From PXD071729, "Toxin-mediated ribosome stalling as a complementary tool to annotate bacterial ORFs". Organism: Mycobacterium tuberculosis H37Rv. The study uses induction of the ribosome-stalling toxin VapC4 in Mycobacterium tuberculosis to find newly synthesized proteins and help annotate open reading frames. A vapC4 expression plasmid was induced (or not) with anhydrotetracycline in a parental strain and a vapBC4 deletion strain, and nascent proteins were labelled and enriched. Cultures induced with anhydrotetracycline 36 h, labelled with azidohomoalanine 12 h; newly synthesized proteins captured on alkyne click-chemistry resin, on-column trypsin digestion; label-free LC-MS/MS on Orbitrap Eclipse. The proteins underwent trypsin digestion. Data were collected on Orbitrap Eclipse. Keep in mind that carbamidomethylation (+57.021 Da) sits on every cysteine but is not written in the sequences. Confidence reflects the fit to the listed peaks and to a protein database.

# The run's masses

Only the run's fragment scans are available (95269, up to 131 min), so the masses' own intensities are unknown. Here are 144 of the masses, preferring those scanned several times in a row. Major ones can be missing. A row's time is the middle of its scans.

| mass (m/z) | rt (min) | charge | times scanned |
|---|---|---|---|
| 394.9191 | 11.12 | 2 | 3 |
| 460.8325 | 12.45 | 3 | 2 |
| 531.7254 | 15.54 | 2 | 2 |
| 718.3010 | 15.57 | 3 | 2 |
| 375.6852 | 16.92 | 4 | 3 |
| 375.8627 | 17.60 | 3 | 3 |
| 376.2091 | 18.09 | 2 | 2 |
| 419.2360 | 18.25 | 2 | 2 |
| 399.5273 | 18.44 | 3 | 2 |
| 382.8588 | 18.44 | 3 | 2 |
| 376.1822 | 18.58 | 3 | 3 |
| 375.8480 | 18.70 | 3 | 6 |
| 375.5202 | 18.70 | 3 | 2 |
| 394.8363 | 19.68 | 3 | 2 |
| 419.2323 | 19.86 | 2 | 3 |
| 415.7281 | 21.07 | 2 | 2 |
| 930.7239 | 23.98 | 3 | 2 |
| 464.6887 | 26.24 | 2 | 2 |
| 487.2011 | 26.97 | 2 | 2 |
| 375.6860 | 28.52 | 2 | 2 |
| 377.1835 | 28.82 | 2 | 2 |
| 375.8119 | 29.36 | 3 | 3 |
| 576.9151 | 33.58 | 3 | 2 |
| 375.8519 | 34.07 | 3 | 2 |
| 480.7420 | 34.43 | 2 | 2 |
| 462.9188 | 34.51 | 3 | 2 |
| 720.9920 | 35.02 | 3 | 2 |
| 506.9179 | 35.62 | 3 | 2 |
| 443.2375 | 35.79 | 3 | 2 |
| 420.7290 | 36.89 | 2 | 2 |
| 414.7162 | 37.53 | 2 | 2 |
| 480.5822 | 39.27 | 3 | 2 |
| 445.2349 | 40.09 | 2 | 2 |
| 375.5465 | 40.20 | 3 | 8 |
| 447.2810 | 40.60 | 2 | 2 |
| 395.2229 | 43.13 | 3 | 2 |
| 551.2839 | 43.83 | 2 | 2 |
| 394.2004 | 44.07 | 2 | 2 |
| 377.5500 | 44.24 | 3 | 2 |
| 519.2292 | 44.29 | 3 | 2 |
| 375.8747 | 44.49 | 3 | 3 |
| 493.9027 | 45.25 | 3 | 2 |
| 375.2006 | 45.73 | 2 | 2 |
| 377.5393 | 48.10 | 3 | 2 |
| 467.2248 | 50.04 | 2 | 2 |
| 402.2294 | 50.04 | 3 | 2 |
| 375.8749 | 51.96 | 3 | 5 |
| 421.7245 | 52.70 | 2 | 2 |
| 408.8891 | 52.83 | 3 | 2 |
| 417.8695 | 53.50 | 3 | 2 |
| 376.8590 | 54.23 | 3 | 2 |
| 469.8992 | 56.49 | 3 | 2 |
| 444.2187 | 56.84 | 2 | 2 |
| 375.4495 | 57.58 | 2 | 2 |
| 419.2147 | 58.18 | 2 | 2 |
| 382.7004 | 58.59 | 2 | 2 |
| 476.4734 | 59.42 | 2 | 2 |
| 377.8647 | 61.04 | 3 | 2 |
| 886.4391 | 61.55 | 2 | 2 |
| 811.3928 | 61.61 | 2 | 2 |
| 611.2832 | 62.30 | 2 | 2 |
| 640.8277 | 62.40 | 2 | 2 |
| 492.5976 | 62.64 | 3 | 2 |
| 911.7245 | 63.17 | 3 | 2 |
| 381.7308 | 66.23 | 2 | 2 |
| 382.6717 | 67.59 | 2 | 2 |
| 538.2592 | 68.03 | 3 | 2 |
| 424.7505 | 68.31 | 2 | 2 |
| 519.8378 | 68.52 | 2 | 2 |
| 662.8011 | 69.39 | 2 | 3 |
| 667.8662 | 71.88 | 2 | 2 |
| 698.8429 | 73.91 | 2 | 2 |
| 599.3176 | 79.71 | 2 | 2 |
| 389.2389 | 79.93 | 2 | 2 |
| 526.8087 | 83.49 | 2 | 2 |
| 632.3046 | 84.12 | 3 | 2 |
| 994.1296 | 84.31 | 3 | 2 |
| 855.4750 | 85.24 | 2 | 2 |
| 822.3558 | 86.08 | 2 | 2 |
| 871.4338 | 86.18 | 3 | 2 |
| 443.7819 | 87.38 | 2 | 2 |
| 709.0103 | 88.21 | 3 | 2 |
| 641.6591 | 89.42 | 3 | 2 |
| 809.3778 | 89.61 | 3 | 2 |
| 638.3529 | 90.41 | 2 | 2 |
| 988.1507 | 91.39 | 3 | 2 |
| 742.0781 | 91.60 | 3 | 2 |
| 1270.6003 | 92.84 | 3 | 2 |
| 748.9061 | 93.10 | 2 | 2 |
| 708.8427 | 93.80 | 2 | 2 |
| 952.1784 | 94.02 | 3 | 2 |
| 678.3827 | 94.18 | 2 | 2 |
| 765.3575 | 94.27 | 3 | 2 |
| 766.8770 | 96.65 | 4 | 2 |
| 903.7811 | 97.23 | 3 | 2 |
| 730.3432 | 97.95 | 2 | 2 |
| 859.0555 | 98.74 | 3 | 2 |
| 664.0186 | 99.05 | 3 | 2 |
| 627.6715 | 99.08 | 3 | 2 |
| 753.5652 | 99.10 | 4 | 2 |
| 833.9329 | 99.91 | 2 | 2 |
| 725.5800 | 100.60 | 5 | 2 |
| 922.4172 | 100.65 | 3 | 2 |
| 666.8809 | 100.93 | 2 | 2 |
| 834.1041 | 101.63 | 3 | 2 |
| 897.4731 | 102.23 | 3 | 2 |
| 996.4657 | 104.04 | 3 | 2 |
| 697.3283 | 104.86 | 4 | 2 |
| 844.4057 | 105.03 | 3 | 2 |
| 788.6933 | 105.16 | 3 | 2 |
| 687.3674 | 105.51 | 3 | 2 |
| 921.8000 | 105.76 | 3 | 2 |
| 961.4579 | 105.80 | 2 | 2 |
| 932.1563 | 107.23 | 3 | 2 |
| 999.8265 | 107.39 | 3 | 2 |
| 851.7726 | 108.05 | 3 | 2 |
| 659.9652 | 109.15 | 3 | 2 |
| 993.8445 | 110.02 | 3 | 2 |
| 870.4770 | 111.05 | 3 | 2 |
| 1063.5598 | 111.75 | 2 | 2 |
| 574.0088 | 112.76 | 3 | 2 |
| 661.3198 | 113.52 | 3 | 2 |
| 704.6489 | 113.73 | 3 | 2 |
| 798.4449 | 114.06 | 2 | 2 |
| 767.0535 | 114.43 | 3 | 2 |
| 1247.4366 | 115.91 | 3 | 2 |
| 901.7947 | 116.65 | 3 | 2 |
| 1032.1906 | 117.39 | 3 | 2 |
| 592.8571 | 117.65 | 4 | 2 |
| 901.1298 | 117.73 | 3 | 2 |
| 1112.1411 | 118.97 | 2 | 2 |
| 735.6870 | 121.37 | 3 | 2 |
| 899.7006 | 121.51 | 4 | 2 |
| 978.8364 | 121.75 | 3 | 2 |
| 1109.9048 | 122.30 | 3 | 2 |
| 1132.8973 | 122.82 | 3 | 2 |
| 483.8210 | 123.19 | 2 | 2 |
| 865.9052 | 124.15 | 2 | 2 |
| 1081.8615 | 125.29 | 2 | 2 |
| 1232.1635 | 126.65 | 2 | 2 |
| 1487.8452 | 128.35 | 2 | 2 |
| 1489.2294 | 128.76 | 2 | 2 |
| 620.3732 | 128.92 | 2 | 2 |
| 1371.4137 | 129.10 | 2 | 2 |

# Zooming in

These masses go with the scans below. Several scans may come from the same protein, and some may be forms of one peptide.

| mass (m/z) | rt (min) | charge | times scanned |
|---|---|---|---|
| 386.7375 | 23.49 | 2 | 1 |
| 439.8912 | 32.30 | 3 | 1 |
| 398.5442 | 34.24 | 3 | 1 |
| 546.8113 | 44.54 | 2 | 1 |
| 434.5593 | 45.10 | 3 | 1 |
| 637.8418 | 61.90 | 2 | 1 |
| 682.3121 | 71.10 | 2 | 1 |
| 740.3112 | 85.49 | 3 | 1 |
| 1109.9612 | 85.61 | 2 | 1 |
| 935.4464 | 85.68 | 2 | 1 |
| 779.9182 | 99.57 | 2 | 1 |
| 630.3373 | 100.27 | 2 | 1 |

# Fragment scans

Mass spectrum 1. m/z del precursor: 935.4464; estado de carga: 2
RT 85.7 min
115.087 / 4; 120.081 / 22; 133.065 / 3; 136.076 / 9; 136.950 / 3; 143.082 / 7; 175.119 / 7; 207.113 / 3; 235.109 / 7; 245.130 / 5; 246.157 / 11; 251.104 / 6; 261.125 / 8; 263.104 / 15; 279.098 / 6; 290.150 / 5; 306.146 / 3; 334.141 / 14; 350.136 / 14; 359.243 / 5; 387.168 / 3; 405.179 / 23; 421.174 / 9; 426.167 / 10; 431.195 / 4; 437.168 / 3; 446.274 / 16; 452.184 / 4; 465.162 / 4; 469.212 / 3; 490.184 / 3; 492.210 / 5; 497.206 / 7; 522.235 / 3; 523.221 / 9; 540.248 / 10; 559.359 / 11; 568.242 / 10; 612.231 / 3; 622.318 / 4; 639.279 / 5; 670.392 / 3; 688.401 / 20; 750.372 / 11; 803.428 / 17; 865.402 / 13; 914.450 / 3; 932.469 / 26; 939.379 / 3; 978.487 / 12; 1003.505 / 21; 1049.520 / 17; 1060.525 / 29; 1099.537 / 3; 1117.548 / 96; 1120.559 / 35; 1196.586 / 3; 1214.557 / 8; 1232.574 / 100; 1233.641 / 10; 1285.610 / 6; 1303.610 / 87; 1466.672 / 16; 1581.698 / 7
Best match: AESSDFIAAIDQGTTSTR 99%
Identified fragments: 1120.56 -> y(11), 120.08 -> imm F, 1049.52 -> y(10), 865.40 -> y(8), 978.49 -> y(9), 750.37 -> y(7), 1233.64 -> y(12), 175.12 -> y(1), 622.32 -> y(6), 490.18 -> b(5)
Probably co-isolated: AAFDYADGGAEDELSIAR, 2+, precursor 935.93. Ions: 143.08 -> b(2), 246.16 -> y(2), 290.15 -> b(3), 359.24 -> y(3), 405.18 -> b(4), 446.27 -> y(4), 559.36 -> y(5), 568.24 -> b(5), 639.28 -> b(6), 688.40 -> y(6), 803.43 -> y(7), 932.47 -> y(8), 939.38 -> b(10), 1003.51 -> y(9), 1060.53 -> y(10), 1117.55 -> y(11), 1232.57 -> y(12), 1303.61 -> y(13), 1466.67 -> y(14), 1581.70 -> y(15)

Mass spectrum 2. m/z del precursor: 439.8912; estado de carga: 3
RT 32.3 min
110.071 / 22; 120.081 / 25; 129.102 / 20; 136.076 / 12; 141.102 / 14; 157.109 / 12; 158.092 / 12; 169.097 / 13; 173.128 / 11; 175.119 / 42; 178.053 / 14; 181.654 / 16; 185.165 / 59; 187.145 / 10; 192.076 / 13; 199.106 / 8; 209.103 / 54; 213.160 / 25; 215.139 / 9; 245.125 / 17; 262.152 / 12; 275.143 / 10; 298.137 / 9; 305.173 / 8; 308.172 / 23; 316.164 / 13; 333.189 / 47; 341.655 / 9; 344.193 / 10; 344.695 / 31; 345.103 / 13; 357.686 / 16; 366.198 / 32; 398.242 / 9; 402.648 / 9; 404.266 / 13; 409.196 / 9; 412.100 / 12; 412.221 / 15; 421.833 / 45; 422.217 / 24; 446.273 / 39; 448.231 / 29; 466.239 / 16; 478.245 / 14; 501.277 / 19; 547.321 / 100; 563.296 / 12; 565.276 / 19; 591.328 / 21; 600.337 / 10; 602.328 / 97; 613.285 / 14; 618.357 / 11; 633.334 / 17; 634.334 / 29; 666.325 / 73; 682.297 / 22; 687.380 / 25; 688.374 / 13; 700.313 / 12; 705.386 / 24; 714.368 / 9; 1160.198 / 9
Best match: AHVGTM(+15.99)SATLASR 99%
Identified fragments: 547.32 -> y(5), 209.10 -> b(2), 333.19 -> y(3), 175.12 -> y(1), 446.27 -> y(4), 448.23 -> b(5)-H2O, 687.38 -> y(7)-H2O, 705.39 -> y(7), 308.17 -> b(3), 682.30 -> b(7)-H2O, 110.07 -> imm H, 245.13 -> y(2)-NH3, 466.24 -> b(5), 613.29 -> b(6), 316.16 -> y(3)-NH3, 262.15 -> y(2), 700.31 -> b(7), 157.11 -> y(1)-H2O, 158.09 -> y(1)-NH3, 618.36 -> y(6), 344.19 -> y(7)-H2O++, 187.15 -> internal-TL-CO, 298.14 -> b(6)-H2O++, 215.14 -> internal-TL, 341.66 -> b(7)-H2O++

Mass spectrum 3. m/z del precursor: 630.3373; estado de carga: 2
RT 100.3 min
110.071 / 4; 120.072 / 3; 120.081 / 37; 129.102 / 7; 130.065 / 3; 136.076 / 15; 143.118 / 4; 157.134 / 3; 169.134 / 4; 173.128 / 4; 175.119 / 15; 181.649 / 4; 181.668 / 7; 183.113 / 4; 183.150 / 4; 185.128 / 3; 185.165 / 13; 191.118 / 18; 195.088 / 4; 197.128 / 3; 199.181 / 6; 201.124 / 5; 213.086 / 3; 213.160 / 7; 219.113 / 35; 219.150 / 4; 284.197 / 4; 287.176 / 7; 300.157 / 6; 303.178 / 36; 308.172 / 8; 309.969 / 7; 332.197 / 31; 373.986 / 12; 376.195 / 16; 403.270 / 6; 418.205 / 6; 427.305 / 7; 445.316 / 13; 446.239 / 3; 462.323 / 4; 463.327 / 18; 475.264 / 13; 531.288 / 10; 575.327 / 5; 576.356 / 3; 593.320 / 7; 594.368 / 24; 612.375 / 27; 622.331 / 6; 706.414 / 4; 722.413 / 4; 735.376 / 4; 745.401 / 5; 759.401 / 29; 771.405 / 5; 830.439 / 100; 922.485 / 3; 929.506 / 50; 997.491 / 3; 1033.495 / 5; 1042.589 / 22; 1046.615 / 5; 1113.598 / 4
Best match: unknown
Several fragments fit a peptide of similar m/z: FALVAEVLDQR, 2+, precursor 630.85. Ions: 175.12 -> y(1), 219.11 -> b(2), 303.18 -> y(2), 332.20 -> b(3), 418.21 -> y(3), 531.29 -> y(4), 759.40 -> y(6), 830.44 -> y(7), 929.51 -> y(8), 1042.59 -> y(9)

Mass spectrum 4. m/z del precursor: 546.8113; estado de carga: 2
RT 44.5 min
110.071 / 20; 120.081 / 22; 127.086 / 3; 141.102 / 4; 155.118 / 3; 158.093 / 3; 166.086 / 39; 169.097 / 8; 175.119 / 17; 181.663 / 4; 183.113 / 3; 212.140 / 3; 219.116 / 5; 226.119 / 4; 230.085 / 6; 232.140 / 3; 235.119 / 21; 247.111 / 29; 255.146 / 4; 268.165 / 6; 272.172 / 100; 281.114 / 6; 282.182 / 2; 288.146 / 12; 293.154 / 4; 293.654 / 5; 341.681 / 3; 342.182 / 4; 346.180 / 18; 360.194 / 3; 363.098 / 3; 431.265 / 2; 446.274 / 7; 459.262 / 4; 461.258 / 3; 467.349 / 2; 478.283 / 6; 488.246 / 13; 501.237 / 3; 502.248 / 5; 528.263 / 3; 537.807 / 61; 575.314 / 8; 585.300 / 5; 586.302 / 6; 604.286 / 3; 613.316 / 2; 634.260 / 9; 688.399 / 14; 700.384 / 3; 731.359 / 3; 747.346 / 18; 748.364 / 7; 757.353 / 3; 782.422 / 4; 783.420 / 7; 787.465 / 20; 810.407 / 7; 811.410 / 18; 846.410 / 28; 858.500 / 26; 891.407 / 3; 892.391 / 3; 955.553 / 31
Best match: HPAVIEAVTR 99%
Identified fragments: 537.81 -> prec-H2O++, 955.55 -> y(9), 858.50 -> y(8), 235.12 -> b(2), 110.07 -> imm H, 787.47 -> y(7), 175.12 -> y(1), 688.40 -> y(6), 288.15 -> b(3)-H2O, 575.31 -> y(5), 446.27 -> y(4), 268.17 -> internal-PAV, 478.28 -> y(9)++, 700.38 -> b(7)-H2O, 158.09 -> y(1)-NH3
Probably co-isolated: VM(+15.99)VICSDPR, 2+, precursor 546.76. Ions: 247.11 -> b(2), 272.17 -> y(2), 346.18 -> b(3), 459.26 -> b(4), 634.26 -> y(5), 747.35 -> y(6), 846.41 -> y(7)

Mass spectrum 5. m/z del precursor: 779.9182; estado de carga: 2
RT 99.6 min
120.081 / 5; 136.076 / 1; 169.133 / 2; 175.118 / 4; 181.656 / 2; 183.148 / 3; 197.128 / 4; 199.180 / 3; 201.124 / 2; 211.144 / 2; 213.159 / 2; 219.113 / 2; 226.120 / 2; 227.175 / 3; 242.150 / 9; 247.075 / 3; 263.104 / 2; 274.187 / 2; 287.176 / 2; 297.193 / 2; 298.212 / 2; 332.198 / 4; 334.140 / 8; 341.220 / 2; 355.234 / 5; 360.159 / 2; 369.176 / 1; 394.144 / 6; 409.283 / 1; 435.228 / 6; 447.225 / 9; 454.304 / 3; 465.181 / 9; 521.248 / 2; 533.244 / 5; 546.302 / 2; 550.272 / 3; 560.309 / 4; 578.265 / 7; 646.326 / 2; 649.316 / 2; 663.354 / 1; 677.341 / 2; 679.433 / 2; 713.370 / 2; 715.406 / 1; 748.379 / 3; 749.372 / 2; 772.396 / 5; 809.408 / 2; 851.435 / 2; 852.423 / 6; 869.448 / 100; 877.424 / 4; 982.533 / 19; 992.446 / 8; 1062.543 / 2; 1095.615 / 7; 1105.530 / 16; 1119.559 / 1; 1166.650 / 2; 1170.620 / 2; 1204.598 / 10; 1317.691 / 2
Best match: GALLVLDEVQTGMGR 99%
Identified fragments: 1105.53 -> y(10), 1204.60 -> y(11), 242.15 -> b(3), 992.45 -> y(9), 355.23 -> b(4), 877.42 -> y(8), 175.12 -> y(1), 454.30 -> b(5), 748.38 -> y(7), 649.32 -> y(6), 521.25 -> y(5), 1317.69 -> y(12)
Probably co-isolated: MDFALLPPEVNSAR, 2+, precursor 780.40. Ions: 247.08 -> b(2), 394.14 -> b(3), 465.18 -> b(4), 546.30 -> y(5), 578.27 -> b(5), 772.40 -> y(7), 869.45 -> y(8), 982.53 -> y(9), 1095.62 -> y(10), 1166.65 -> y(11)

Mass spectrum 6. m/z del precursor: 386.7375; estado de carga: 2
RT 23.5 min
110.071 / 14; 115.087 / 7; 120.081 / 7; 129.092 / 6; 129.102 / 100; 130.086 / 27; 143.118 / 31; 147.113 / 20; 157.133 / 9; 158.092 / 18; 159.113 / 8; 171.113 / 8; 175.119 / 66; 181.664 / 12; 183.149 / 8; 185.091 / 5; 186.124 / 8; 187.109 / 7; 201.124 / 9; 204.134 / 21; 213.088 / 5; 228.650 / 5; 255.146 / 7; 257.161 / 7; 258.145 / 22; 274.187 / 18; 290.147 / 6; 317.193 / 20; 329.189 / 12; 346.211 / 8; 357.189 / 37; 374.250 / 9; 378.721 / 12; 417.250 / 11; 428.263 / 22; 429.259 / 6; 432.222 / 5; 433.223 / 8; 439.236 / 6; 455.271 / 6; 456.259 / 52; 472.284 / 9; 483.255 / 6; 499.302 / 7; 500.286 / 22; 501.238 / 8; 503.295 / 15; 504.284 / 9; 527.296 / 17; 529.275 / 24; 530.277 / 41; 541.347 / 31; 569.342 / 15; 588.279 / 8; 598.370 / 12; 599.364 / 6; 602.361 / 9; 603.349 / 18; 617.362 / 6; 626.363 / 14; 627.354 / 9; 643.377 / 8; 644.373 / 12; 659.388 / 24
Best match: RAEVLGK 90%
Identified fragments: 129.10 -> y(1)-H2O, 456.26 -> b(4), 357.19 -> b(3), 541.35 -> a(5), 130.09 -> y(1)-NH3, 428.26 -> a(4), 204.13 -> y(2), 147.11 -> y(1), 569.34 -> b(5), 626.36 -> b(6), 598.37 -> a(6), 186.12 -> y(2)-H2O, 187.11 -> y(2)-NH3
Probably co-isolated: AVSVAAQK, 2+, precursor 387.23. Ions: 171.11 -> b(2), 258.15 -> b(3), 346.21 -> y(3), 417.25 -> y(4), 603.35 -> y(6)

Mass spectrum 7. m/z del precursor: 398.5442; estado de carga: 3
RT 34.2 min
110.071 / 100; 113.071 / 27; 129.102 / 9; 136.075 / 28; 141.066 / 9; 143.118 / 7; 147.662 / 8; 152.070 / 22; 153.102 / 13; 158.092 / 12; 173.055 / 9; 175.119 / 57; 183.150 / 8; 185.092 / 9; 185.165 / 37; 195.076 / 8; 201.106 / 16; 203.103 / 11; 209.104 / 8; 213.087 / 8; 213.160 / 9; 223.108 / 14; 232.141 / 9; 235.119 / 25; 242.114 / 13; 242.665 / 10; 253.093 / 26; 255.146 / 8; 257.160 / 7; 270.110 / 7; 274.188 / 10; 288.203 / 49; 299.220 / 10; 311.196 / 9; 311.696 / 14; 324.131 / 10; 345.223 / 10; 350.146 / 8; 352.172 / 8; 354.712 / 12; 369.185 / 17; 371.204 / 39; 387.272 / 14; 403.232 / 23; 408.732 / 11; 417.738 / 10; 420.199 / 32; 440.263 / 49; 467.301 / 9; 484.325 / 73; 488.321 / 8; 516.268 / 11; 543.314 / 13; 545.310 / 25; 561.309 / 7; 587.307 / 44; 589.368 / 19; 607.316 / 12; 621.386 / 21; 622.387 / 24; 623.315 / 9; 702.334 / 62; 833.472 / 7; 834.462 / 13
Best match: LVAAHDAFHGR 99%
Identified fragments: 110.07 -> imm H, 702.33 -> y(6), 175.12 -> y(1), 587.31 -> y(5), 185.17 -> a(2), 420.20 -> y(7)++, 158.09 -> y(1)-NH3, 607.32 -> b(6), 516.27 -> y(4), 324.13 -> internal-AHD, 232.14 -> y(2), 213.16 -> b(2), 352.17 -> y(3)-NH3
Probably co-isolated: RVDPHTTLVR, 3+, precursor 398.56. Ions: 274.19 -> y(2), 371.20 -> b(3), 387.27 -> y(3), 488.32 -> y(4), 589.37 -> y(5)

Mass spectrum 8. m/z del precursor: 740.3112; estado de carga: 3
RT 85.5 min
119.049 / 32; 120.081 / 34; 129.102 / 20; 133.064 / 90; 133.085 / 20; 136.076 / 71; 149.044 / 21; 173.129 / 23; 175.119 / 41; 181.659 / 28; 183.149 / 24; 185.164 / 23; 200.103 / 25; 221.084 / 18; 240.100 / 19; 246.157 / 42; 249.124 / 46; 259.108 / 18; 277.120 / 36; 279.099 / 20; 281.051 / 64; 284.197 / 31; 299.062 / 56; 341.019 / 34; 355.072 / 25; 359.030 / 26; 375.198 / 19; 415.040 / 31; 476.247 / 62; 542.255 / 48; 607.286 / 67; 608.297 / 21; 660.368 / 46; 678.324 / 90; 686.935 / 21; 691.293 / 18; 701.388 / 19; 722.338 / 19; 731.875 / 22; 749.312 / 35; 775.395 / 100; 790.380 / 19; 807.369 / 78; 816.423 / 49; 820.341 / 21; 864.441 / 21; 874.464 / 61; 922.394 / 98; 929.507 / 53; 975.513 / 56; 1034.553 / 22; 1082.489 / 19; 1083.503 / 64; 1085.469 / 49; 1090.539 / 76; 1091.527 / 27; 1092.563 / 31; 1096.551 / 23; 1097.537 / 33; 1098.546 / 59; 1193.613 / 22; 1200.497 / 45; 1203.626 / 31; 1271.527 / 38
Best match: SDEQFAAAQADYDEAMTEAR 99%
Identified fragments: 922.39 -> y(8), 678.32 -> y(6), 807.37 -> y(7), 136.08 -> imm Y, 607.29 -> y(5), 476.25 -> y(4), 1085.47 -> y(9), 1200.50 -> y(10), 246.16 -> y(2), 175.12 -> y(1), 1271.53 -> y(11), 749.31 -> b(7), 120.08 -> imm F, 820.34 -> b(8), 375.20 -> y(3), 691.29 -> y(12)-H2O++
Probably co-isolated: SSITYIDGDAGILR, 2+, precursor 740.89. Ions: 816.42 -> y(8), 929.51 -> y(9), 1092.56 -> y(10), 1193.61 -> y(11)

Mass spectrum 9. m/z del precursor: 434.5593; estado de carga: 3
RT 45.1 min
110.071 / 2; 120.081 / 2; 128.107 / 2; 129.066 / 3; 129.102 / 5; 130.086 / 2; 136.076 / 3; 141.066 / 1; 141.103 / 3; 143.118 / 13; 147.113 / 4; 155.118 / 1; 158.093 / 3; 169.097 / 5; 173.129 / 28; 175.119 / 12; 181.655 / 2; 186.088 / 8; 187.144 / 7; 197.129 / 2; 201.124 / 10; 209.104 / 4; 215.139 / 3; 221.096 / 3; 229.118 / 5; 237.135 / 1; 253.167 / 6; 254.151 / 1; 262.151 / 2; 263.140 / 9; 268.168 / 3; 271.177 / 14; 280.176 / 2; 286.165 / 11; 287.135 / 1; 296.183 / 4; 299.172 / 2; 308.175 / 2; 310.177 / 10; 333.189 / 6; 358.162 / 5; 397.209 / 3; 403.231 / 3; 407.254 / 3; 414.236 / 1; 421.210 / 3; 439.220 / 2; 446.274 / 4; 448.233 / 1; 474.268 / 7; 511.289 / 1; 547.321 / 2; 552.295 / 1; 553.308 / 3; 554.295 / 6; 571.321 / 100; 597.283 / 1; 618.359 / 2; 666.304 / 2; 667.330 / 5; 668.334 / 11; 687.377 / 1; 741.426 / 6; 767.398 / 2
Compared with scan 2, the neutral mass is about 16.00 Da lighter. Recurring here: that scan's b(2), b(3), y(1), y(2), y(3), y(4), y(5) and y(6). Shifted by that mass: scan 2's b(6) to 597.28.
Best match: AHVGTMSATLASR 90%
Identified fragments: 175.12 -> y(1), 333.19 -> y(3), 209.10 -> b(2), 446.27 -> y(4), 158.09 -> y(1)-NH3, 547.32 -> y(5), 308.18 -> b(3), 262.15 -> y(2), 110.07 -> imm H, 280.18 -> a(3), 666.30 -> b(7)-H2O, 618.36 -> y(6), 597.28 -> b(6), 687.38 -> y(7)-H2O, 448.23 -> b(5)-H2O
Probably co-isolated: GAGIPAVER, 2+, precursor 435.25. Ions: 129.07 -> b(2), 186.09 -> b(3), 299.17 -> b(4), 403.23 -> y(3), 474.27 -> y(4), 571.32 -> y(5), 741.43 -> y(7)

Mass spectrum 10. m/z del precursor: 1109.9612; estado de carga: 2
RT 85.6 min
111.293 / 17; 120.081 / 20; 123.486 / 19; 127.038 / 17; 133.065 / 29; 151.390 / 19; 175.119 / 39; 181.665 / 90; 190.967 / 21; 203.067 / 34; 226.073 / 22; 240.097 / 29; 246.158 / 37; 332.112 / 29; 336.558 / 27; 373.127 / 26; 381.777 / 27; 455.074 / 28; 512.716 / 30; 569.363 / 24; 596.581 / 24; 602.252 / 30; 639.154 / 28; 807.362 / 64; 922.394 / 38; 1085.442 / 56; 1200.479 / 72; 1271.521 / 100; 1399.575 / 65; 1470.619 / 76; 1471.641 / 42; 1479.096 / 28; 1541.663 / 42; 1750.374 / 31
Same neutral mass as scan 8, at another charge and at about the same time. Recurring here: that scan's y(1), y(2), y(7), y(8), y(10) and y(11).
Best match: SDEQFAAAQADYDEAMTEAR 99%
Identified fragments: 1271.52 -> y(11), 1470.62 -> y(13), 1200.48 -> y(10), 1399.58 -> y(12), 807.36 -> y(7), 1085.44 -> y(9), 1541.66 -> y(14), 175.12 -> y(1), 922.39 -> y(8), 246.16 -> y(2), 203.07 -> b(2), 332.11 -> b(3), 120.08 -> imm F

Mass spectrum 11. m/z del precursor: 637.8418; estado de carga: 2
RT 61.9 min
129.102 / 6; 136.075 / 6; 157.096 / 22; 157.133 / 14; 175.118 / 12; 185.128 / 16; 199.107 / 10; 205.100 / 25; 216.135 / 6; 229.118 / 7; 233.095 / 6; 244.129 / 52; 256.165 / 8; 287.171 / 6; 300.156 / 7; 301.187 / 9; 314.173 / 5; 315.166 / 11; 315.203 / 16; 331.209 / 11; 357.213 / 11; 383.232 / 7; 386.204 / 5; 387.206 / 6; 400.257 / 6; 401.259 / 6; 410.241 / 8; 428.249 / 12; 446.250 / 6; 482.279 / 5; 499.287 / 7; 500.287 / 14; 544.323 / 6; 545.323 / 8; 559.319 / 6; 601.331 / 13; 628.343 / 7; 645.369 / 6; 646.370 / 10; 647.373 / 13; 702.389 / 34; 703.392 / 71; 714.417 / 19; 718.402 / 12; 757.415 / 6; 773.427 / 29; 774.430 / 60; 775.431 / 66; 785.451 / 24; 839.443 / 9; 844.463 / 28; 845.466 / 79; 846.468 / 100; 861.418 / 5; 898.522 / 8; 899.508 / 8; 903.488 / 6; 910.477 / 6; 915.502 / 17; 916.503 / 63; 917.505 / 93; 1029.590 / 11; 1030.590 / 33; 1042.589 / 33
Best match: TMGSLALTGQPAK 90%
Identified fragments: 1042.59 -> y(11), 205.10 -> a(2), 785.45 -> y(8), 714.42 -> y(7), 315.20 -> y(3), 500.29 -> y(5), 601.33 -> y(6), 233.10 -> b(2), 129.10 -> y(1)-H2O
Probably co-isolated: SGVLAAAGTVNGVR, 2+, precursor 636.36. Ions: 175.12 -> y(1), 244.13 -> b(3), 331.21 -> y(3), 357.21 -> b(4), 428.25 -> b(5), 499.29 -> b(6), 544.32 -> y(5), 645.37 -> y(6), 702.39 -> y(7), 773.43 -> y(8), 844.46 -> y(9), 915.50 -> y(10)

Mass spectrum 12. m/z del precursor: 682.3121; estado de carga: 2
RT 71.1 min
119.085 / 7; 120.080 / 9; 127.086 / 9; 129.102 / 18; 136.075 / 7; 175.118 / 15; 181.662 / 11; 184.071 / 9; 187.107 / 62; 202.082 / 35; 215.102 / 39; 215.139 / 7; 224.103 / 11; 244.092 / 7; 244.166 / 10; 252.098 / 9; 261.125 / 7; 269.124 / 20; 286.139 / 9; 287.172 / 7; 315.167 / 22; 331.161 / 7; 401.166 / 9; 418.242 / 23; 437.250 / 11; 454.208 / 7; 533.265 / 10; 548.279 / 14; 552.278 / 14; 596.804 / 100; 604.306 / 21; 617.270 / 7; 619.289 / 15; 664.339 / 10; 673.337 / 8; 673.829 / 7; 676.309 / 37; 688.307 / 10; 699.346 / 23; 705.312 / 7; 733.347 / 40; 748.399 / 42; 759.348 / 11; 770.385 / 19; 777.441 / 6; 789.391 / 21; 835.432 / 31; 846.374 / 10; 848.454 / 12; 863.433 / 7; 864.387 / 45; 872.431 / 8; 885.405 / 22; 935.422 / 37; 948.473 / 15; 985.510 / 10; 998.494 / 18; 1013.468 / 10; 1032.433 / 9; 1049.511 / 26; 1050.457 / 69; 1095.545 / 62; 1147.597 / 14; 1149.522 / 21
Best match: DVVDAMEADSGVR 99%
Identified fragments: 1050.46 -> y(10), 187.11 -> a(2), 864.39 -> y(8), 733.35 -> y(7), 215.10 -> b(2), 935.42 -> y(9), 418.24 -> y(4), 604.31 -> y(6), 1149.52 -> y(11), 175.12 -> y(1), 533.27 -> y(5), 846.37 -> y(8)-H2O, 286.14 -> internal-VDA, 1032.43 -> y(10)-H2O
Probably co-isolated: SGTAHYAASGEQDAFDYVR, 3+, precursor 682.30. Ions: 437.25 -> y(3), 552.28 -> y(4), 617.27 -> b(6), 688.31 -> b(7), 699.35 -> y(5), 770.39 -> y(6), 885.41 -> y(7), 1013.47 -> y(8)

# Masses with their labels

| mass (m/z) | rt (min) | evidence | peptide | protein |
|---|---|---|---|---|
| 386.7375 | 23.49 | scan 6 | RAEVLGK | argD |
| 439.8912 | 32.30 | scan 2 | AHVGTM(+15.99)SATLASR | atpF |
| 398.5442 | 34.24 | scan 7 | LVAAHDAFHGR | argD |
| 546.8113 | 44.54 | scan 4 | HPAVIEAVTR | argD |
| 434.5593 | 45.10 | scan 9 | AHVGTMSATLASR | atpF |
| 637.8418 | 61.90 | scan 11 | TMGSLALTGQPAK | argD |
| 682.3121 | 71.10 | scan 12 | DVVDAMEADSGVR | glpK |
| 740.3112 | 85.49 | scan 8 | SDEQFAAAQADYDEAMTEAR | atpF |
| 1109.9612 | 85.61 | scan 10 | SDEQFAAAQADYDEAMTEAR | atpF |
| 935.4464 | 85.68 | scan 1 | AESSDFIAAIDQGTTSTR | glpK |
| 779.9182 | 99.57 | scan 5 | GALLVLDEVQTGMGR | argD |
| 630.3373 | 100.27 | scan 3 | not assigned | - |

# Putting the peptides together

- Scans 1 and 12: 2 peptides of Glycerol kinase (glpK, P9WPK1). These scans cover residues 11-28 and 407-419 of its 517 residues.
- Scans 2, 8, 9 and 10: 2 peptides of ATP synthase subunit b (atpF, P9WPV5). These scans cover residues 74-93 and 146-158 of its 171 residues.
- Scans 4, 5, 6, 7 and 11: 5 peptides of Acetylornithine aminotransferase (argD, P9WPZ7). These scans cover residues 62-71, 132-155, 218-232 and 308-314 of its 400 residues.